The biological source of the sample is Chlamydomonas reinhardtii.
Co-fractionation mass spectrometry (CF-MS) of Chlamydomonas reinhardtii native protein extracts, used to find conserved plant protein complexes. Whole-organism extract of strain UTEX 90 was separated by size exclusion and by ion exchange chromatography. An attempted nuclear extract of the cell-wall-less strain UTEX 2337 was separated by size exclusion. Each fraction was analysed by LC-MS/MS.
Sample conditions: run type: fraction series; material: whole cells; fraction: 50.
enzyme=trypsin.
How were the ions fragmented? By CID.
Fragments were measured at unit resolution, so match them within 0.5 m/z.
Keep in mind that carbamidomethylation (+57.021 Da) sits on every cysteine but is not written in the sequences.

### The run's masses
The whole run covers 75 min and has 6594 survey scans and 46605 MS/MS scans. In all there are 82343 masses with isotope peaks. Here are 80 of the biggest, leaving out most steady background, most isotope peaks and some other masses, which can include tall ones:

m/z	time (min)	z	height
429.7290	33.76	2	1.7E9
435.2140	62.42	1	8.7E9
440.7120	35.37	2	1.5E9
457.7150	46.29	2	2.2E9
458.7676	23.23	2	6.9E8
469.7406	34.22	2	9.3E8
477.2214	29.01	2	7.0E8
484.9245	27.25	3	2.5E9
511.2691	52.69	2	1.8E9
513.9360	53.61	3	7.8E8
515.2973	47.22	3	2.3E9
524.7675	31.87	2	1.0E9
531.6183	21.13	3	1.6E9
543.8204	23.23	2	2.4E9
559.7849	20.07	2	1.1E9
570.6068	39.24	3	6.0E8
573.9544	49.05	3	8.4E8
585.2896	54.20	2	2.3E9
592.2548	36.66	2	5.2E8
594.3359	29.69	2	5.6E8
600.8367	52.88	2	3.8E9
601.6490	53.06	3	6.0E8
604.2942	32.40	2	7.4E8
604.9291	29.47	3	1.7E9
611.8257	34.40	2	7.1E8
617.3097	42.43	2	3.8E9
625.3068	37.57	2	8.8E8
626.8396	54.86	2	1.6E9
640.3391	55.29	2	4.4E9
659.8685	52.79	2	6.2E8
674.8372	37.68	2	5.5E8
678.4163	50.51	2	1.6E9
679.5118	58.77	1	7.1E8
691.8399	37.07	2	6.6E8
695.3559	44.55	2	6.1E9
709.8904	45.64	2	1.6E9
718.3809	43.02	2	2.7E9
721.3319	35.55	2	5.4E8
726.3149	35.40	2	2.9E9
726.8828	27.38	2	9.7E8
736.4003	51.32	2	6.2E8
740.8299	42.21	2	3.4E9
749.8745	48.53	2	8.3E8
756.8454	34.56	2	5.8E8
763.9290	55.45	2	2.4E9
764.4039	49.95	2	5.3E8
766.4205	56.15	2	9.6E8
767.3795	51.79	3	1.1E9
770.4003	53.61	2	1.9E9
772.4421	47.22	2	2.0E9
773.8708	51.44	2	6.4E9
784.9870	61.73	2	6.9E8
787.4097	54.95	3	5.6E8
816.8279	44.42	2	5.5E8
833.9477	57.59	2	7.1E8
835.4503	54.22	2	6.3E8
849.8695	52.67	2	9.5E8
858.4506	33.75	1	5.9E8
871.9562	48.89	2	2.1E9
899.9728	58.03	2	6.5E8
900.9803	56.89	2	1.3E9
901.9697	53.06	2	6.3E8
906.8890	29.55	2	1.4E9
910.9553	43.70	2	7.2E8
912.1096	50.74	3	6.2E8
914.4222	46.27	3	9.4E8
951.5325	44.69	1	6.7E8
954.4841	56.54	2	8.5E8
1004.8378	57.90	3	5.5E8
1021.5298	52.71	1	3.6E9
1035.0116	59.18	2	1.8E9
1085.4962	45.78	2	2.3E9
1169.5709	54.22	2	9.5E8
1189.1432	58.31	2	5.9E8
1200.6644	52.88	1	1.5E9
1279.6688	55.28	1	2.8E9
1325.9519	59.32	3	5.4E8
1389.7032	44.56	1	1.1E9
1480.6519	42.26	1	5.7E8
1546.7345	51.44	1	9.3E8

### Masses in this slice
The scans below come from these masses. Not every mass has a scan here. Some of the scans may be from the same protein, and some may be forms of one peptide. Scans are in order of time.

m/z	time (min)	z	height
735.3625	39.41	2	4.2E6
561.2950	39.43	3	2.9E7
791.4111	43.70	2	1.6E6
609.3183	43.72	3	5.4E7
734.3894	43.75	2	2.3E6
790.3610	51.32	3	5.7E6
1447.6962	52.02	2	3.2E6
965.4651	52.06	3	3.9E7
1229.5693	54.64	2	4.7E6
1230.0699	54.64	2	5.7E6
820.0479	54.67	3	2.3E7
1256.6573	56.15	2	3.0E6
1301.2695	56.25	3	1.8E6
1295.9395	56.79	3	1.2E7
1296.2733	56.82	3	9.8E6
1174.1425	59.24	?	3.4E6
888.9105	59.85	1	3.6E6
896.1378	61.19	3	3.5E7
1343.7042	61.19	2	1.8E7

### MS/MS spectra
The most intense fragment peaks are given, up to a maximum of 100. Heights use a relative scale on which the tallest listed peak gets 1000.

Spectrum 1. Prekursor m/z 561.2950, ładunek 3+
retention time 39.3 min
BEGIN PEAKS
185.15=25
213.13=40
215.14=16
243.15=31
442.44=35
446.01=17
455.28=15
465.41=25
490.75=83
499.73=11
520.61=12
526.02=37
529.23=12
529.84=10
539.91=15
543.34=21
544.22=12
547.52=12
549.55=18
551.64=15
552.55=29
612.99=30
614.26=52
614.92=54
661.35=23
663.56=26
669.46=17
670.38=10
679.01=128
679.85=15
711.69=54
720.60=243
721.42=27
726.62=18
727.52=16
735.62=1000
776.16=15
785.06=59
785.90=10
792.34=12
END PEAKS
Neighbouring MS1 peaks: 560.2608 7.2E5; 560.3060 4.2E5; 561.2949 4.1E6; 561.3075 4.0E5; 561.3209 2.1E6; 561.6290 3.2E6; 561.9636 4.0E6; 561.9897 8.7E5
Suggested sequence: LVLEVAQHMGDNTVR (0.99)
Source protein: ATP synthase subunit beta, mitochondrial (ATP2, P38482)
Assigned peaks: 661.35 (y6), 465.41 (y8^2), 614.26 (y11^2), 679.01 (y12^2), 735.62 (y13^2), 490.75 (y13^3), 785.06 (y14^2), 213.13 (b2), 185.15 (a2)

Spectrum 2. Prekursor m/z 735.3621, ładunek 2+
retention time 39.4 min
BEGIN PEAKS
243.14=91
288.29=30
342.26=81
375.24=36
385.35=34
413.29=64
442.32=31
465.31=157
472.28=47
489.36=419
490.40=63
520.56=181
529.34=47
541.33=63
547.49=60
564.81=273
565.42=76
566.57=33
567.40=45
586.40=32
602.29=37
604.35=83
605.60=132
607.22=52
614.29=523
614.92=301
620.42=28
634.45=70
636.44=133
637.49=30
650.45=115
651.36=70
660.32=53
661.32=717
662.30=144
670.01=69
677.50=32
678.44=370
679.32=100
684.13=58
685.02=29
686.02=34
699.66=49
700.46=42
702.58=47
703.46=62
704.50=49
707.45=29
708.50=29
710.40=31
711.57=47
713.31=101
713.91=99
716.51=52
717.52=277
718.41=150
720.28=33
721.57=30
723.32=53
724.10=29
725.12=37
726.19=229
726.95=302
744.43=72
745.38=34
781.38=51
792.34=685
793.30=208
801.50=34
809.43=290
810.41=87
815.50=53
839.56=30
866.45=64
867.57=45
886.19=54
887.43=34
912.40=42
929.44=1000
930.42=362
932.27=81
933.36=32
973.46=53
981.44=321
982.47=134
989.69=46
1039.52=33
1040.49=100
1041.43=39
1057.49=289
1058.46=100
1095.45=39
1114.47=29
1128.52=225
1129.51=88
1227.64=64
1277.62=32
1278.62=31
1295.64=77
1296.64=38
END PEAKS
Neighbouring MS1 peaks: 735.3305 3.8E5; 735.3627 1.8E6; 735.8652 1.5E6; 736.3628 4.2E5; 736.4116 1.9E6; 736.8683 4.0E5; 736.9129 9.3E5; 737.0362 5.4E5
Relative to scan 1, the neutral mass is about 212.15 Da lighter. The two peak together, so the shorter may have broken off the longer in the ion source. Recurring here: scan 1's y6, y8^2 and y11^2.
Suggested sequence: LEVAQHMGDNTVR (0.99)
Source protein: ATP synthase subunit beta, mitochondrial (ATP2, P38482)
Assigned peaks: 375.24 (y3), 489.36 (y4), 604.35 (y5), 661.32 (y6), 792.34 (y7), 929.44 (y8), 465.31 (y8^2), 1057.49 (y9), 1128.52 (y10), 564.81 (y10^2), 1227.64 (y11), 614.29 (y11^2), 243.14 (b2), 342.26 (b3), 413.29 (b4), 541.33 (b5), 678.44 (b6), 809.43 (b7), 866.45 (b8), 981.44 (b9), 1095.45 (b10), 1295.64 (b12), 472.28 (y4-NH3), 912.40 (y8-NH3), 1039.52 (y9-H2O), 1040.49 (y9-NH3), 660.32 (b6-H2O), 1277.62 (b12-H2O), 781.38 (a7), 726.19 (p-H2O^2), 490.40 (y4 iso1), 662.30 (y6 iso1), 679.32 (b6 iso1), 793.30 (y7 iso1), 810.41 (b7 iso1), 867.57 (b8 iso1), 930.42 (y8 iso1), 982.47 (b9 iso1), 1041.43 (y9-NH3 iso1), 1058.46 (y9 iso1), 1129.51 (y10 iso1), 1296.64 (b12 iso1)

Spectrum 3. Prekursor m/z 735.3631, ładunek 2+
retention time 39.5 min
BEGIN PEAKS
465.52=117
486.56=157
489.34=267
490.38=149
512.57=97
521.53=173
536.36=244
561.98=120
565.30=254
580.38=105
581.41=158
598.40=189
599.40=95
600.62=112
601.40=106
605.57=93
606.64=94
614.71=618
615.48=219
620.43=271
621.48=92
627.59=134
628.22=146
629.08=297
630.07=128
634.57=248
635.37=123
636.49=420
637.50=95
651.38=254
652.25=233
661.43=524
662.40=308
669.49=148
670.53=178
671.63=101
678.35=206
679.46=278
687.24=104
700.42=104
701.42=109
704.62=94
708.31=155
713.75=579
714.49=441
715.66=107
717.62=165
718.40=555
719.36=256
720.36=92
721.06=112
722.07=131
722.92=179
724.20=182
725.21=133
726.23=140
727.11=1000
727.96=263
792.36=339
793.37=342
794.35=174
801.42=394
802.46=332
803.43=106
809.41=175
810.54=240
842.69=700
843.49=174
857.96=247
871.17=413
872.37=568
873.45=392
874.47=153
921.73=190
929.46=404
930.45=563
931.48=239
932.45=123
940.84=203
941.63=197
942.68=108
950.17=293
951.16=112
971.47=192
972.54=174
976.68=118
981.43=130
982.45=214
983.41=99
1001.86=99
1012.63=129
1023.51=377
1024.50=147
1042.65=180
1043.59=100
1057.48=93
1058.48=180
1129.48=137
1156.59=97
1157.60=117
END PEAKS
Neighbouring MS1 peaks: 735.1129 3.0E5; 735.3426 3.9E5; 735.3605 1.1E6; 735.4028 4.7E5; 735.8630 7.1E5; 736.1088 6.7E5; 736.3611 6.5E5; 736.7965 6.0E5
The same precursor as scan 2 and at about the same time. Recurring here: scan 2's b7, b9, y4, y6, y7, y8, y9 and y11^2.
Suggested sequence: LEVAQHMGDNTVR (0.98)
Source protein: ATP synthase subunit beta, mitochondrial (ATP2, P38482)
Assigned peaks: 489.34 (y4), 661.43 (y6), 792.36 (y7), 929.46 (y8), 1057.48 (y9), 614.71 (y11^2), 678.35 (b6), 809.41 (b7), 981.43 (b9)

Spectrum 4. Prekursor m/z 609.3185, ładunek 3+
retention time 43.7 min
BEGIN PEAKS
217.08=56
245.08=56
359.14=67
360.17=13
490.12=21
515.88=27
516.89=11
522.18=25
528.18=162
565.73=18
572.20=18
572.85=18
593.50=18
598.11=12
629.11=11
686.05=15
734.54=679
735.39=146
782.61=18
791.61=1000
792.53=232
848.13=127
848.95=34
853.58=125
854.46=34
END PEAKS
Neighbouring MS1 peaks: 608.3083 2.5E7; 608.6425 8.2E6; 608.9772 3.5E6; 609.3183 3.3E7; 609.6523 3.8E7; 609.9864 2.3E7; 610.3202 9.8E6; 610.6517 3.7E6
Suggested sequence: MLNPNIIGAEHYNIAR (0.99)
Source protein: ATP synthase subunit beta, mitochondrial (ATP2, P38482)
Assigned peaks: 515.88 (y9^2), 490.12 (y13^3), 791.61 (y14^2), 528.18 (y14^3), 848.13 (y15^2), 245.08 (b2), 853.58 (b8), 217.08 (a2), 734.54 (y13^2 or b13^2), 854.46 (b8 iso1)

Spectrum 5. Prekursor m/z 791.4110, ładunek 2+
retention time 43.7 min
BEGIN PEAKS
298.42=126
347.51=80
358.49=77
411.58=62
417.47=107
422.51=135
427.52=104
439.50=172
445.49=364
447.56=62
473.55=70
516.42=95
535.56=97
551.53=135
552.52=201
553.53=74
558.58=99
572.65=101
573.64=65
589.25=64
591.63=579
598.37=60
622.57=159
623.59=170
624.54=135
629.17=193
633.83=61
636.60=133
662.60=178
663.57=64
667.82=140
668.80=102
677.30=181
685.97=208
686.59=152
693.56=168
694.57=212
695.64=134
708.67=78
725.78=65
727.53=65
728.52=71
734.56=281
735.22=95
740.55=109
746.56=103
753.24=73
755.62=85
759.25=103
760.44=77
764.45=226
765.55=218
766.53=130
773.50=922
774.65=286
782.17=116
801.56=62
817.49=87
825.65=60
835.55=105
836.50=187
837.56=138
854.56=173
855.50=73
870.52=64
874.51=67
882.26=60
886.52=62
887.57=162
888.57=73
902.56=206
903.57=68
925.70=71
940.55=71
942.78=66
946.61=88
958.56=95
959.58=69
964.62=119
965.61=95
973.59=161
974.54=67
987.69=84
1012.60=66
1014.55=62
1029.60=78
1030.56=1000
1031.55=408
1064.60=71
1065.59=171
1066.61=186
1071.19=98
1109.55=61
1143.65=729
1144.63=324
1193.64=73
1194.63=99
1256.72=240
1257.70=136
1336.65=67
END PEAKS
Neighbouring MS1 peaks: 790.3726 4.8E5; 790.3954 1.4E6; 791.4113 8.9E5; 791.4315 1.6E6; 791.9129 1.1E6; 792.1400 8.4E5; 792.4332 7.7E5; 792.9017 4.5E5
Suggested sequence: NPNIIGAEHYNIAR (0.99)
Source protein: ATP synthase subunit beta, mitochondrial (ATP2, P38482)
Assigned peaks: 773.50 (y6), 902.56 (y7), 973.59 (y8), 1030.56 (y9), 1143.65 (y10), 1256.72 (y11), 629.17 (y11^2), 685.97 (y12^2), 734.56 (y13^2), 552.52 (b5), 946.61 (b9), 1109.55 (b10), 1336.65 (b12), 1012.60 (y9-H2O), 553.53 (b5 iso1), 774.65 (y6 iso1), 903.57 (y7 iso1), 974.54 (y8 iso1), 1031.55 (y9 iso1), 1144.63 (y10 iso1), 1257.70 (y11 iso1)

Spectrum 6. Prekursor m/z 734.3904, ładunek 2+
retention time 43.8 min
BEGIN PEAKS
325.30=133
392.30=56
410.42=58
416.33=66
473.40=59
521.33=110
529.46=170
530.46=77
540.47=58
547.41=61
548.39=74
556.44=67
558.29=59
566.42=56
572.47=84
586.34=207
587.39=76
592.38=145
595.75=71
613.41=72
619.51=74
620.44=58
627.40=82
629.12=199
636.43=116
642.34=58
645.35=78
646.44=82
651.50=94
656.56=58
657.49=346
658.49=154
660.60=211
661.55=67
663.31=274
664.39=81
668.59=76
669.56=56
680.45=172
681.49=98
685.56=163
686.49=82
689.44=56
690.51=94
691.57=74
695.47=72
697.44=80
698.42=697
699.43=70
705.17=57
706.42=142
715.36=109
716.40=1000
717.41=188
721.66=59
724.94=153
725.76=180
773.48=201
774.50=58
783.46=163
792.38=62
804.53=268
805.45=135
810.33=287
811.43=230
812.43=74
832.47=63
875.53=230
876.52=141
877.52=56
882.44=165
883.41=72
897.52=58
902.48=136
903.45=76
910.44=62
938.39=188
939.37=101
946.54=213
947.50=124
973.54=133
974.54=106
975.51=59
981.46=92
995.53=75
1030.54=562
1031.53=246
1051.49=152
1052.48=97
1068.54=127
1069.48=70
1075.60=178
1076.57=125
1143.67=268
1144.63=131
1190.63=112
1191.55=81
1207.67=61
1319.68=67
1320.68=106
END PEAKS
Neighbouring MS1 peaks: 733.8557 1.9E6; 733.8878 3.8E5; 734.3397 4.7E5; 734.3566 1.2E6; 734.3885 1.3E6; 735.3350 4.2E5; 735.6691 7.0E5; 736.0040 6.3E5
Relative to scan 5, the neutral mass is about 114.04 Da lighter. Recurring here: scan 5's y6, y7, y8, y9, y10 and y11^2. Moved by the same mass: that scan's b9 to 832.47 (b8 here), b10 to 995.53 (b9 here).
Suggested sequence: PNIIGAEHYNIAR (0.99)
Source protein: ATP synthase subunit beta, mitochondrial (ATP2, P38482)
Assigned peaks: 473.40 (y4), 636.43 (y5), 773.48 (y6), 902.48 (y7), 973.54 (y8), 1030.54 (y9), 1143.67 (y10), 572.47 (y10^2), 629.12 (y11^2), 325.30 (b3), 566.42 (b6), 695.47 (b7), 832.47 (b8), 995.53 (b9), 548.39 (b6-H2O), 410.42 (a4), 725.76 (p-H2O^2), 774.50 (y6 iso1), 903.45 (y7 iso1), 974.54 (y8 iso1), 1031.53 (y9 iso1), 1144.63 (y10 iso1)

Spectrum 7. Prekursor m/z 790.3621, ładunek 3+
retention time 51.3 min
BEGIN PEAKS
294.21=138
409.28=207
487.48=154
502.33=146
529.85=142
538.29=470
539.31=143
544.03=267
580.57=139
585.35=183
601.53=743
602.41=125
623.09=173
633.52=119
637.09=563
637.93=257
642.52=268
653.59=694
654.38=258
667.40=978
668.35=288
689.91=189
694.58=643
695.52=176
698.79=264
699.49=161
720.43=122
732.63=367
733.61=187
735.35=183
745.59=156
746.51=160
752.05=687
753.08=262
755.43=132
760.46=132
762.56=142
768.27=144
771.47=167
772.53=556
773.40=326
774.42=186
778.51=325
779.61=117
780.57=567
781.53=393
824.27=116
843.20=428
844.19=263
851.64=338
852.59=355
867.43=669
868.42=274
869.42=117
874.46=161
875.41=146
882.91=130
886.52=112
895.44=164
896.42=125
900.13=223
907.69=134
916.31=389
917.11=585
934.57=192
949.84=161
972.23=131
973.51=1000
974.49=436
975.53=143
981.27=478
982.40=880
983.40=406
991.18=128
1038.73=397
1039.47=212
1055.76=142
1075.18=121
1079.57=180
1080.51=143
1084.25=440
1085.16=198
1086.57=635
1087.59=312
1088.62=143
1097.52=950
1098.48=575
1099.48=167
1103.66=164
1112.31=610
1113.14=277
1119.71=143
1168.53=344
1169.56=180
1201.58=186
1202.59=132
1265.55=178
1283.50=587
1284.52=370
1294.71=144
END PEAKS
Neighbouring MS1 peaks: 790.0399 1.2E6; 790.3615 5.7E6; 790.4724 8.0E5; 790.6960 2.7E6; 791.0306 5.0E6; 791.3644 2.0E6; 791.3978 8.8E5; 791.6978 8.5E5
Suggested sequence: MAGEIKDEVIDADDSLEEDFK (0.99)
Source protein: ATP synthase subunit beta, mitochondrial (ATP2, P38482)
Assigned peaks: 294.21 (y2), 409.28 (y3), 538.29 (y4), 667.40 (y5), 780.57 (y6), 867.43 (y7), 982.40 (y8), 1097.52 (y9), 1168.53 (y10), 1283.50 (y11), 642.52 (y11^2), 698.79 (y12^2), 934.57 (y16^2), 991.18 (y17^2), 1055.76 (y18^2), 1084.25 (y19^2), 1119.71 (y20^2), 502.33 (b5), 874.46 (b8), 973.51 (b9), 487.48 (b9^2), 1086.57 (b10), 544.03 (b10^2), 1201.58 (b11), 601.53 (b11^2), 637.09 (b12^2), 694.58 (b13^2), 752.05 (b14^2), 916.31 (b17^2), 981.27 (b18^2), 1038.73 (b19^2), 1112.31 (b20^2), 539.31 (y4 iso1), 668.35 (y5 iso1), 868.42 (y7 iso1), 974.49 (b9 iso1), 983.40 (y8 iso1), 1087.59 (b10 iso1), 1098.48 (y9 iso1), 1169.56 (y10 iso1), 1202.59 (b11 iso1), 1284.52 (y11 iso1)

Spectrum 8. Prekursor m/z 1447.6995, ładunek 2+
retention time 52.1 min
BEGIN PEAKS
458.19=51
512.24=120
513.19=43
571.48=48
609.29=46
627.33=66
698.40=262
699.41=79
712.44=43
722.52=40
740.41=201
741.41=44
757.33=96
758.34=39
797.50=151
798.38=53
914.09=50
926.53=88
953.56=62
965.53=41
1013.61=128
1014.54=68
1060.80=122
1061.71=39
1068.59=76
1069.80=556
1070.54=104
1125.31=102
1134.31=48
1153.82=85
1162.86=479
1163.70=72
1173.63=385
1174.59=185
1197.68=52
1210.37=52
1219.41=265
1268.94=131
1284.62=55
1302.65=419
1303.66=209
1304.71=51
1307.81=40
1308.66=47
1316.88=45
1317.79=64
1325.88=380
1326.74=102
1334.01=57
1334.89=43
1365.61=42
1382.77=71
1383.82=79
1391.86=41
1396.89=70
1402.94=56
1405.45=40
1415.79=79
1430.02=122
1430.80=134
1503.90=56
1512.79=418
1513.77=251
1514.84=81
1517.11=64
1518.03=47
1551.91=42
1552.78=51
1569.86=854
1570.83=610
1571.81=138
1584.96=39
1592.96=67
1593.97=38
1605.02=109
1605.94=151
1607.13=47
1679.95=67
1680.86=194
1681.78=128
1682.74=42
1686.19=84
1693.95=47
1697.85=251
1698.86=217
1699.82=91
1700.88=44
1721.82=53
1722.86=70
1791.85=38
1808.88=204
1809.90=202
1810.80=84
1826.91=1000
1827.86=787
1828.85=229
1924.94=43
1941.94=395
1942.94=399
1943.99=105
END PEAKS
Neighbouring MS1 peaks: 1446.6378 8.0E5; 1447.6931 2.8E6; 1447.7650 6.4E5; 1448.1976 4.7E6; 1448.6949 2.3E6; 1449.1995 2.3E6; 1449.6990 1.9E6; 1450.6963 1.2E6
Suggested sequence: IMNVIGEPVDEQGPIECSEVWSIHR (0.99)
Source protein: ATP synthase subunit beta, mitochondrial (ATP2, P38482)
Assigned peaks: 512.24 (y4), 698.40 (y5), 797.50 (y6), 926.53 (y7), 1013.61 (y8), 1173.63 (y9), 1302.65 (y10), 1415.79 (y11), 1512.79 (y12), 1569.86 (y13), 1697.85 (y14), 1826.91 (y15), 914.09 (y15^2), 1941.94 (y16), 1069.80 (y18^2), 1162.86 (y20^2), 1219.41 (y21^2), 1268.94 (y22^2), 1325.88 (y23^2), 458.19 (b4), 571.48 (b5), 953.56 (b9), 1068.59 (b10), 1197.68 (b11), 1382.77 (b13), 1592.96 (b15), 1721.82 (b16), 1284.62 (y10-H2O), 1551.91 (y13-H2O), 1552.78 (y13-NH3), 1679.95 (y14-H2O), 1680.86 (y14-NH3), 1808.88 (y15-H2O), 1924.94 (y16-NH3), 1060.80 (y18-H2O^2), 1125.31 (y19-H2O^2), 1153.82 (y20-H2O^2), 740.41 (b7-NH3), 1307.81 (b12-H2O), 1308.66 (b12-NH3), 1365.61 (b13-NH3), 1693.95 (a16), 757.33 (b7 or y12^2), 513.19 (y4 iso1), 699.41 (y5 iso1), 741.41 (b7-NH3 iso1), 798.38 (y6 iso1), 1014.54 (y8 iso1), 1174.59 (y9 iso1), 1303.66 (y10 iso1), 1513.77 (y12 iso1), 1570.83 (y13 iso1), 1593.97 (b15 iso1), 1681.78 (y14-NH3 iso1), 1698.86 (y14 iso1), 1722.86 (b16 iso1), 1827.86 (y15 iso1), 1942.94 (y16 iso1)

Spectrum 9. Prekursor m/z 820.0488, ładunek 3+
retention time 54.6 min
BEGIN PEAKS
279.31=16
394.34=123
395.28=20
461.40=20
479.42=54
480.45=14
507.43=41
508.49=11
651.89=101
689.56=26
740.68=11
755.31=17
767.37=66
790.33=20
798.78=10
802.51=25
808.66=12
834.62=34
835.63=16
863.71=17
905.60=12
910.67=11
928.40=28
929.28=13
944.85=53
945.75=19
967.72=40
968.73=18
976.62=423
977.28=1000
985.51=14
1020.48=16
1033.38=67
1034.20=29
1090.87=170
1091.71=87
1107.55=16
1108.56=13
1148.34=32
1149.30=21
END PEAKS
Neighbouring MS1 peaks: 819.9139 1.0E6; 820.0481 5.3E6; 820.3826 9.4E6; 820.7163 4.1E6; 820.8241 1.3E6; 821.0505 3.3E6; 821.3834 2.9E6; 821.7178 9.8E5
Suggested sequence: YDDLPEM(+15.99)AFYMVGGIHEVVEK (0.60); or YDDLPEMAFYM(+15.99)VGGIHEVVEK (0.35)
Same sequence; the site is what is uncertain.
Source protein: ATP synthase subunit beta, mitochondrial (ATP2, P38482)
Assigned peaks for the first candidate: 967.72 (y9), 790.33 (y14^2), 976.62 (y17^2), 1033.38 (y18^2), 1090.87 (y19^2), 394.34 (b3), 507.43 (b4), 479.42 (a4), 395.28 (b3 iso1), 508.49 (b4 iso1), 968.73 (y9 iso1)

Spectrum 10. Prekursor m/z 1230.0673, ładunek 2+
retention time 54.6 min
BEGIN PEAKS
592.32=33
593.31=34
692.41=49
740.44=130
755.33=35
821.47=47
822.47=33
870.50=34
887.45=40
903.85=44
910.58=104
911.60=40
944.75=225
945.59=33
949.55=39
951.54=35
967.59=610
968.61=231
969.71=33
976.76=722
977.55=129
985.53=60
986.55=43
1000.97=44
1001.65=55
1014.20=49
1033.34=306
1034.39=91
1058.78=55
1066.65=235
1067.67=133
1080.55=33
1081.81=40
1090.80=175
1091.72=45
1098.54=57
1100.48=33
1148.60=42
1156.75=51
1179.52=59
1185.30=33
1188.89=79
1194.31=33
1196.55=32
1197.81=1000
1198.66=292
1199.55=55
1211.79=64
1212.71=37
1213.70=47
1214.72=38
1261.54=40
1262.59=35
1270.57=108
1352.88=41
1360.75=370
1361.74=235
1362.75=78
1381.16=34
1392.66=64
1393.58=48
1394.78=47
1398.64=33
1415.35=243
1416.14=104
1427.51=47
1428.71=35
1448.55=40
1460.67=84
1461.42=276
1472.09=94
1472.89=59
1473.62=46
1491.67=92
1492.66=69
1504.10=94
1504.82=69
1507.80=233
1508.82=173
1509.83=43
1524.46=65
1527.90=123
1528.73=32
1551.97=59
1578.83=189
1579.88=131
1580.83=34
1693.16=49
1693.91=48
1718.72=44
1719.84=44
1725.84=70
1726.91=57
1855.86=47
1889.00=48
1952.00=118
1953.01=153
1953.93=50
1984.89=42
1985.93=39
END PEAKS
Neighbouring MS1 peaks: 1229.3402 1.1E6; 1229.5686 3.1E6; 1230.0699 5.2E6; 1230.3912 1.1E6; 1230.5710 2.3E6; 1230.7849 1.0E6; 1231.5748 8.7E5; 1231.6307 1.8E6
Suggested sequence: YDDLPEM(+15.99)AFYMVGGIHEVVEK as its M+1 isotope (0.99)
Source protein: ATP synthase subunit beta, mitochondrial (ATP2, P38482)
Assigned peaks: 740.44 (y6), 910.58 (y8), 967.59 (y9), 1066.65 (y10), 1197.81 (y11), 1360.75 (y12), 1507.80 (y13), 1578.83 (y14), 1725.84 (y15), 1952.00 (y17), 976.76 (y17^2), 1033.34 (y18^2), 1090.80 (y19^2), 951.54 (b8), 1098.54 (b9), 1261.54 (b10), 1392.66 (b11), 1491.67 (b12), 1718.72 (b15), 1855.86 (b16), 1984.89 (b17), 949.55 (y9-H2O), 1080.55 (b9-H2O), 1473.62 (b12-H2O), 911.60 (y8 iso1), 968.61 (y9 iso1), 1067.67 (y10 iso1), 1198.66 (y11 iso1), 1262.59 (b10 iso1), 1361.74 (y12 iso1), 1393.58 (b11 iso1), 1492.66 (b12 iso1), 1508.82 (y13 iso1), 1579.88 (y14 iso1), 1719.84 (b15 iso1), 1726.91 (y15 iso1), 1953.01 (y17 iso1), 1985.93 (b17 iso1)

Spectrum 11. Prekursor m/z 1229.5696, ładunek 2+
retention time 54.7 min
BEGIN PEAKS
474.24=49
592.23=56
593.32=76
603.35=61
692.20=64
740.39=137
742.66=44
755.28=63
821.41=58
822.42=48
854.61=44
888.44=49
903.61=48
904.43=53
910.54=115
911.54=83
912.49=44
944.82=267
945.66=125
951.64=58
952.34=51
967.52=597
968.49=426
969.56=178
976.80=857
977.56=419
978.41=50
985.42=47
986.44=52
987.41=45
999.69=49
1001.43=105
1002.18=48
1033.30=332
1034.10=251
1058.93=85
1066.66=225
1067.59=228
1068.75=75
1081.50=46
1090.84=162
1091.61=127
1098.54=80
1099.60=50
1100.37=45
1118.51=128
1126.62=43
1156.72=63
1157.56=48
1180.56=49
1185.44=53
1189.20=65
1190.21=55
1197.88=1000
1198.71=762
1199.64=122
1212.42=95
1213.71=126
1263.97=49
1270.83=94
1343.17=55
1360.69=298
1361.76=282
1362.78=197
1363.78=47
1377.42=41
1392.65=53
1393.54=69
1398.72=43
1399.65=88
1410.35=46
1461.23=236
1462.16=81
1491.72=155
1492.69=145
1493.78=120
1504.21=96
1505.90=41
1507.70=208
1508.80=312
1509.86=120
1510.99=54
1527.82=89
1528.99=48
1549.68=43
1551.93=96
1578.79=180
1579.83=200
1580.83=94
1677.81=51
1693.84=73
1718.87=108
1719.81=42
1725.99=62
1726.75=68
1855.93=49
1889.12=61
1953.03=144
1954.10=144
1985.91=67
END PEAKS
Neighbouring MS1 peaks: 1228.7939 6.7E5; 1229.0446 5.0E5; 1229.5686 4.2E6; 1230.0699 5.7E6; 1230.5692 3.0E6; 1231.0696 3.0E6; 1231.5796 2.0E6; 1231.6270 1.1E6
Suggested sequence: YDDLPEM(+15.99)AFYMVGGIHEVVEK (0.99)
Source protein: ATP synthase subunit beta, mitochondrial (ATP2, P38482)
Assigned peaks: 474.24 (y4), 603.35 (y5), 740.39 (y6), 910.54 (y8), 967.52 (y9), 1066.66 (y10), 1197.88 (y11), 1360.69 (y12), 1507.70 (y13), 1578.79 (y14), 1725.99 (y15), 976.80 (y17^2), 1033.30 (y18^2), 1090.84 (y19^2), 1098.54 (b9), 1392.65 (b11), 1491.72 (b12), 1718.87 (b15), 1855.93 (b16), 1180.56 (y11-NH3), 911.54 (y8 iso1), 968.49 (y9 iso1), 1099.60 (b9 iso1), 1198.71 (y11 iso1), 1361.76 (y12 iso1), 1492.69 (b12 iso1), 1579.83 (y14 iso1), 1719.81 (b15 iso1)

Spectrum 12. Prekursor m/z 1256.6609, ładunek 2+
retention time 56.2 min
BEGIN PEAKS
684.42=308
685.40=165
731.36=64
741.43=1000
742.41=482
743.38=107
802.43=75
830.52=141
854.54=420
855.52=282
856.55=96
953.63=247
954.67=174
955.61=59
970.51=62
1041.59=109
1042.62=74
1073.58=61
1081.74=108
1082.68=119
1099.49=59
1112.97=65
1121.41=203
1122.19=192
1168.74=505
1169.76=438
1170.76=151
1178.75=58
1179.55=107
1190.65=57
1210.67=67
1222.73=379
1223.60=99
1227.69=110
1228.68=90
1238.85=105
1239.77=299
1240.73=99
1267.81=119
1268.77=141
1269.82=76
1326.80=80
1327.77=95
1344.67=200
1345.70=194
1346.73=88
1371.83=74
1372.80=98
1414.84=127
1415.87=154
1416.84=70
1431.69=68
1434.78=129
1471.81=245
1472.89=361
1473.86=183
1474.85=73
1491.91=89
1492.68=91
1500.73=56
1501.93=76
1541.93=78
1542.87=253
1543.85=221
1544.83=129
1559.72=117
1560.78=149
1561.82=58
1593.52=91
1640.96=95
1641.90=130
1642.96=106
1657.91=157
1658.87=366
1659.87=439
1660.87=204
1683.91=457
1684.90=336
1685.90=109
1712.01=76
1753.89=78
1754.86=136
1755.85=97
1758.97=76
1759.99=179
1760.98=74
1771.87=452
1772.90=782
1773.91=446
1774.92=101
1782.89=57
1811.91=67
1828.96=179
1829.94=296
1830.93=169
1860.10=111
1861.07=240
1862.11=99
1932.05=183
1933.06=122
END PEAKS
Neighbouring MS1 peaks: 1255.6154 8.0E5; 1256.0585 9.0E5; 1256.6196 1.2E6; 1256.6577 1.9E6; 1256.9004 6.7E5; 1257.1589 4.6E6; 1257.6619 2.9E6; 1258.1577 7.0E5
Suggested sequence: AAEPAAAATTDAGFVSQVIGPVVDVR (0.99)
Source protein: ATP synthase subunit beta, mitochondrial (ATP2, P38482)
Assigned peaks: 684.42 (y6), 741.43 (y7), 854.54 (y8), 953.63 (y9), 1081.74 (y10), 1168.74 (y11), 1267.81 (y12), 1414.84 (y13), 1471.81 (y14), 1542.87 (y15), 1657.91 (y16), 1758.97 (y17), 1860.10 (y18), 1121.41 (y23^2), 970.51 (b11), 1041.59 (b12), 1344.67 (b15), 1431.69 (b16), 1559.72 (b17), 1658.87 (b18), 1771.87 (b19), 1828.96 (b20), 1326.80 (b15-H2O), 1753.89 (b19-H2O), 1754.86 (b19-NH3), 1811.91 (b20-NH3), 685.40 (y6 iso1), 742.41 (y7 iso1), 954.67 (y9 iso1), 1042.62 (b12 iso1), 1169.76 (y11 iso1), 1345.70 (b15 iso1), 1543.85 (y15 iso1), 1659.87 (b18 iso1), 1755.85 (b19-NH3 iso1)

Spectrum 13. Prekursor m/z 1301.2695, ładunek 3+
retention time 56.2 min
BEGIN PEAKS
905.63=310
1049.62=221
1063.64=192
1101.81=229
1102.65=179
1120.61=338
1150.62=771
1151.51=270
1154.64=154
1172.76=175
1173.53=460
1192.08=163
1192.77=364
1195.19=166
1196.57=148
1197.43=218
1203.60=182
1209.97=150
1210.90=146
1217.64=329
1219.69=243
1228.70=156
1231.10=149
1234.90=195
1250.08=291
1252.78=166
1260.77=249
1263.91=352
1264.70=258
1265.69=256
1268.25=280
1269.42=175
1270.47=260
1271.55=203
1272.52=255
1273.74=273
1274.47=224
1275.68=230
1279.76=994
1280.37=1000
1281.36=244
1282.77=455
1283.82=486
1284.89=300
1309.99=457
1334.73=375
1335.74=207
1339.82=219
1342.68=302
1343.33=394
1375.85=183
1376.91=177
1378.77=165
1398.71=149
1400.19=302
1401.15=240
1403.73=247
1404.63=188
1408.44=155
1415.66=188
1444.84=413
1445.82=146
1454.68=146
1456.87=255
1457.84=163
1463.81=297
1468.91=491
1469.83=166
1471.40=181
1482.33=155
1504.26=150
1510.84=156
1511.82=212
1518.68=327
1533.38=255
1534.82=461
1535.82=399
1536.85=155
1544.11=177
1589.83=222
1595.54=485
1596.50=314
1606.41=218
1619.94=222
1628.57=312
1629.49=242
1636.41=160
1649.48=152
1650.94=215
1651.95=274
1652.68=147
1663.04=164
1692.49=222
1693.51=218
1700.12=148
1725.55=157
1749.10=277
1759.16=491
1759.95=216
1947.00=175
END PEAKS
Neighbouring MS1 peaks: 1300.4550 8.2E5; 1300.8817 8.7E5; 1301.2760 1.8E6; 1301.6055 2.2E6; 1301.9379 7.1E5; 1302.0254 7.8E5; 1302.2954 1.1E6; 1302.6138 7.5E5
Suggested sequence: M(+15.99)AGEIKDEVIDADDSLEEDFKAEAISSENMVLNEK as its M+1 isotope (0.99)
Source protein: ATP synthase subunit beta, mitochondrial (ATP2, P38482)
Assigned peaks: 1063.64 (y9), 1150.62 (y10), 1334.73 (y12), 1463.81 (y13), 1534.82 (y14), 1663.04 (y15), 905.63 (y16^2), 1192.08 (y21^2), 1342.68 (y24^2), 1400.19 (y25^2), 1456.87 (y26^2), 1628.57 (y29^2), 1692.49 (y30^2), 1749.10 (y31^2), 1217.64 (b11), 1403.73 (b13), 1518.68 (b14), 1219.69 (b22^2), 1151.51 (y10 iso1), 1335.74 (y12 iso1), 1404.63 (b13 iso1), 1535.82 (y14 iso1)

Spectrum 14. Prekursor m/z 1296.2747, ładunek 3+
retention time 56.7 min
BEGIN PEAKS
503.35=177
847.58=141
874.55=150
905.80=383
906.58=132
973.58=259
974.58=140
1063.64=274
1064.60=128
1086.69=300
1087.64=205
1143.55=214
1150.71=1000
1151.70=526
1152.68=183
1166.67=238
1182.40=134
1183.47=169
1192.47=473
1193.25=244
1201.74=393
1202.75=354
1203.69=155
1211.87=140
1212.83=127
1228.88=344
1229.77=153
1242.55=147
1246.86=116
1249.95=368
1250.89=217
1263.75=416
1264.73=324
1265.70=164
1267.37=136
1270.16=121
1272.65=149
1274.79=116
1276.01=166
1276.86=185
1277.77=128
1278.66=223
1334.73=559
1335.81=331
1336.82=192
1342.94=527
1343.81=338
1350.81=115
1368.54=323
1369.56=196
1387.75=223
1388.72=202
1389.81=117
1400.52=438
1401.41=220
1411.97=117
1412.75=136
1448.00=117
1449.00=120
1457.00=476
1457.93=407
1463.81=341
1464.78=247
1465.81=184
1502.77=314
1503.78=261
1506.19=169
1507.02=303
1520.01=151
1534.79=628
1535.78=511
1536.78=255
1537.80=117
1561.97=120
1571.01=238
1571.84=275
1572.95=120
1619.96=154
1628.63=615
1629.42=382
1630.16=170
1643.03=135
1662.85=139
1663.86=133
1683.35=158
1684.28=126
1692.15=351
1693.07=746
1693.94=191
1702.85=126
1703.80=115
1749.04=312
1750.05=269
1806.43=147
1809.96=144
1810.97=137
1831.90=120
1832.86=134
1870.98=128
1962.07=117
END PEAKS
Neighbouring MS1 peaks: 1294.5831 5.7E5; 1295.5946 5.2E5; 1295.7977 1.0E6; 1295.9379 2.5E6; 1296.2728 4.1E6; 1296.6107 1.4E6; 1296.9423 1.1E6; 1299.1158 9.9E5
Suggested sequence: MAGEIKDEVIDADDSLEEDFKAEAISSENMVLNEK as its M+2 isotope (0.75); or MAGEIKDEVIDADDSLEEDFKAEAISSEN(+0.98)MVLNEK as its M+1 isotope (0.20)
The 1 Da shift has two readings: isotope or deamidation.
Source protein: ATP synthase subunit beta, mitochondrial (ATP2, P38482)
Assigned peaks for the first candidate: 503.35 (y4), 847.58 (y7), 1063.64 (y9), 1150.71 (y10), 1263.75 (y11), 1334.73 (y12), 1463.81 (y13), 1534.79 (y14), 1662.85 (y15), 1809.96 (y16), 905.80 (y16^2), 1192.47 (y21^2), 1249.95 (y22^2), 1342.94 (y24^2), 1400.52 (y25^2), 1457.00 (y26^2), 1506.19 (y27^2), 1571.01 (y28^2), 1628.63 (y29^2), 1749.04 (y31^2), 874.55 (b8), 973.58 (b9), 1086.69 (b10), 1201.74 (b11), 1272.65 (b12), 1387.75 (b13), 1502.77 (b14), 1702.85 (b16), 1831.90 (b17), 1211.87 (b22^2), 1368.54 (b25^2), 1411.97 (b26^2), 1520.01 (b28^2), 1571.84 (b15-H2O), 1267.37 (b23-H2O^2), 1692.15 (b31^2 or y30^2), 974.58 (b9 iso1), 1064.60 (y9 iso1), 1087.64 (b10 iso1), 1151.70 (y10 iso1), 1202.75 (b11 iso1), 1264.73 (y11 iso1), 1335.81 (y12 iso1), 1388.72 (b13 iso1), 1464.78 (y13 iso1), 1503.78 (b14 iso1), 1535.78 (y14 iso1), 1572.95 (b15-H2O iso1), 1663.86 (y15 iso1), 1703.80 (b16 iso1), 1810.97 (y16 iso1), 1832.86 (b17 iso1)

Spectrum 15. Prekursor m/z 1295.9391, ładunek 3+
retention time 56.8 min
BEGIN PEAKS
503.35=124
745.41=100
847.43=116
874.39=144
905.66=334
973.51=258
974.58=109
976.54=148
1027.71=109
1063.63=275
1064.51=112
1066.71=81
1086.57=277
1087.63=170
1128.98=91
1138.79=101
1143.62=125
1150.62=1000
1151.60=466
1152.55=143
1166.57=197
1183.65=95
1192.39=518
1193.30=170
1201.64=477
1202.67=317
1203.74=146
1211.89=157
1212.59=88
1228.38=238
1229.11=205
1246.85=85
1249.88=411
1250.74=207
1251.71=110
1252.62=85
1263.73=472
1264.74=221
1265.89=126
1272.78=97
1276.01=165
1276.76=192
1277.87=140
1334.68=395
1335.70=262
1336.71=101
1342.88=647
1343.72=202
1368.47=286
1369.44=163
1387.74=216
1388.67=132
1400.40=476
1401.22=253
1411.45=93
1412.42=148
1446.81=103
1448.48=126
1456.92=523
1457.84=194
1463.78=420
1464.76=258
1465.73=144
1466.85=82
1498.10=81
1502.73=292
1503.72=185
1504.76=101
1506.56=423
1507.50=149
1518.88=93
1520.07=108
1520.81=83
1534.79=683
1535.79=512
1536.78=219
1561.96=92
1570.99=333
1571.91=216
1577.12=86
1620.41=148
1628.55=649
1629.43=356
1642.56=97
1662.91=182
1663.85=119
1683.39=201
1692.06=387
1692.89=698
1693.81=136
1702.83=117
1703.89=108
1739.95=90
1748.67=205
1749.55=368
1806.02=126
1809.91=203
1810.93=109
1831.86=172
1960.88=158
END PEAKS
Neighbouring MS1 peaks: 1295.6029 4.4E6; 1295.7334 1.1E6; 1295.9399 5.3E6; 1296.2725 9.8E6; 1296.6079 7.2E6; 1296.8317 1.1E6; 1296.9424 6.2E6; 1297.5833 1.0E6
Suggested sequence: MAGEIKDEVIDADDSLEEDFKAEAISSENMVLNEK as its M+1 isotope (0.95)
Source protein: ATP synthase subunit beta, mitochondrial (ATP2, P38482)
Assigned peaks: 503.35 (y4), 847.43 (y7), 976.54 (y8), 1063.63 (y9), 1150.62 (y10), 1263.73 (y11), 1334.68 (y12), 1463.78 (y13), 1534.79 (y14), 1662.91 (y15), 1809.91 (y16), 905.66 (y16^2), 1027.71 (y18^2), 1192.39 (y21^2), 1249.88 (y22^2), 1342.88 (y24^2), 1400.40 (y25^2), 1456.92 (y26^2), 1506.56 (y27^2), 1570.99 (y28^2), 1628.55 (y29^2), 745.41 (b7), 874.39 (b8), 973.51 (b9), 1086.57 (b10), 1201.64 (b11), 1272.78 (b12), 1387.74 (b13), 1502.73 (b14), 1702.83 (b16), 1831.86 (b17), 1960.88 (b18), 1211.89 (b22^2), 1368.47 (b25^2), 1520.07 (b28^2), 1642.56 (b30^2), 1692.06 (b31^2), 1748.67 (b32^2 or y31^2), 974.58 (b9 iso1), 1064.51 (y9 iso1), 1087.63 (b10 iso1), 1151.60 (y10 iso1), 1202.67 (b11 iso1), 1264.74 (y11 iso1), 1335.70 (y12 iso1), 1388.67 (b13 iso1), 1464.76 (y13 iso1), 1503.72 (b14 iso1), 1535.79 (y14 iso1), 1663.85 (y15 iso1), 1703.89 (b16 iso1), 1810.93 (y16 iso1)

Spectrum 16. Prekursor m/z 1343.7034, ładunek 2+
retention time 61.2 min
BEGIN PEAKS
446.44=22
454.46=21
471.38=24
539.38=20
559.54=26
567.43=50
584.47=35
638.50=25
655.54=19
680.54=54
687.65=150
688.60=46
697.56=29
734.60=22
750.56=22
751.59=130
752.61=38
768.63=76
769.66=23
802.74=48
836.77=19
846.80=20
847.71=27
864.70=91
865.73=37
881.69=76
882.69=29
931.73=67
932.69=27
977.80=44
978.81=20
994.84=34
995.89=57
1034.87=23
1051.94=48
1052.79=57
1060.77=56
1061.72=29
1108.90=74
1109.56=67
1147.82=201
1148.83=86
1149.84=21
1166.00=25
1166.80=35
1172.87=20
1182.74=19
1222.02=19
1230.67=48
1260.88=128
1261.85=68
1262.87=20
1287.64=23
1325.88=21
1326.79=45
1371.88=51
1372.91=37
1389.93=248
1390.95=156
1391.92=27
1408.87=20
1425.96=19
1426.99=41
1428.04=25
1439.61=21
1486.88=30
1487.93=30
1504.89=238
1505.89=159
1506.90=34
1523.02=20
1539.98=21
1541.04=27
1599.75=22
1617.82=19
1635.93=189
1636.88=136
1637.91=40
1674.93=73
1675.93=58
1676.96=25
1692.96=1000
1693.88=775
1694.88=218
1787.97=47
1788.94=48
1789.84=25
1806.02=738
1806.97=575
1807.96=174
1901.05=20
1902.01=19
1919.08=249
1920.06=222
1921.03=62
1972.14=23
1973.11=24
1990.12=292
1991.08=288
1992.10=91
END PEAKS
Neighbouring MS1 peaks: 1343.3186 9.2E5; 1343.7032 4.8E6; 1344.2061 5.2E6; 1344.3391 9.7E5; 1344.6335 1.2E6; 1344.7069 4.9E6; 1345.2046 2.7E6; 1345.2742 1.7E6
Suggested sequence: NLQDIIAILGMDELSEEDKLTVAR (0.99)
Source protein: ATP synthase subunit beta, mitochondrial (ATP2, P38482)
Assigned peaks: 446.44 (y4), 559.54 (y5), 687.65 (y6), 802.74 (y7), 931.73 (y8), 1060.77 (y9), 1147.82 (y10), 1260.88 (y11), 1389.93 (y12), 1504.89 (y13), 1635.93 (y14), 1692.96 (y15), 1806.02 (y16), 1919.08 (y17), 1990.12 (y18), 1108.90 (y20^2), 471.38 (b4), 584.47 (b5), 697.56 (b6), 768.63 (b7), 881.69 (b8), 994.84 (b9), 1426.99 (b13), 1539.98 (b14), 1371.88 (y12-H2O), 1486.88 (y13-H2O), 1674.93 (y15-H2O), 1787.97 (y16-H2O), 454.46 (b4-NH3), 567.43 (b5-NH3), 680.54 (b6-NH3), 750.56 (b7-H2O), 751.59 (b7-NH3), 864.70 (b8-NH3), 977.80 (b9-NH3), 1034.87 (b10-NH3), 1408.87 (b13-H2O), 1523.02 (b14-NH3), 688.60 (y6 iso1), 752.61 (b7-NH3 iso1), 769.66 (b7 iso1), 865.73 (b8-NH3 iso1), 882.69 (b8 iso1), 932.69 (y8 iso1), 978.81 (b9-NH3 iso1), 1061.72 (y9 iso1), 1148.83 (y10 iso1), 1261.85 (y11 iso1), 1390.95 (y12 iso1), 1428.04 (b13 iso1), 1505.89 (y13 iso1), 1636.88 (y14 iso1), 1693.88 (y15 iso1), 1806.97 (y16 iso1), 1920.06 (y17 iso1), 1991.08 (y18 iso1)

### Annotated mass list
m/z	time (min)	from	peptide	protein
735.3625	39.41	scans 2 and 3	LEVAQHMGDNTVR	ATP2
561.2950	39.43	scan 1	LVLEVAQHMGDNTVR	ATP2
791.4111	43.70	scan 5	NPNIIGAEHYNIAR	ATP2
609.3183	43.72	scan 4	MLNPNIIGAEHYNIAR	ATP2
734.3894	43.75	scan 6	PNIIGAEHYNIAR	ATP2
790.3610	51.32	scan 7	MAGEIKDEVIDADDSLEEDFK	ATP2
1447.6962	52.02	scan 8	IMNVIGEPVDEQGPIECSEVWSIHR	ATP2
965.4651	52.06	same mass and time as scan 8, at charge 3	IMNVIGEPVDEQGPIECSEVWSIHR	ATP2
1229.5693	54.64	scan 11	YDDLPEM(+15.99)AFYMVGGIHEVVEK	ATP2
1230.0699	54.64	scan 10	YDDLPEM(+15.99)AFYMVGGIHEVVEK as its M+1 isotope	ATP2
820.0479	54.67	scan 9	YDDLPEM(+15.99)AFYMVGGIHEVVEK (site uncertain)	ATP2
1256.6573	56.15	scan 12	AAEPAAAATTDAGFVSQVIGPVVDVR	ATP2
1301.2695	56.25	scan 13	M(+15.99)AGEIKDEVIDADDSLEEDFKAEAISSENMVLNEK as its M+1 isotope	ATP2
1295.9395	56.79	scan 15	MAGEIKDEVIDADDSLEEDFKAEAISSENMVLNEK as its M+1 isotope	ATP2
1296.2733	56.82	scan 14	MAGEIKDEVIDADDSLEEDFKAEAISSENMVLNEK as its M+2 isotope (uncertain)	ATP2
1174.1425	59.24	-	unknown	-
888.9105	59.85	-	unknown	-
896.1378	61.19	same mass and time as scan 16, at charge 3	NLQDIIAILGMDELSEEDKLTVAR	ATP2
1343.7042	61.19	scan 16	NLQDIIAILGMDELSEEDKLTVAR	ATP2

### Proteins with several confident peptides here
- Scans 1, 2, 3, 4, 5, 6, 7, 8, 9, 10, 11, 12, 13, 14, 15 and 16: 11 peptides of ATP synthase subunit beta, mitochondrial (ATP2, P38482). These scans cover residues 26-51, 72-86, 121-145, 386-401, 412-435, 478-498 and 531-565 of its 574 residues.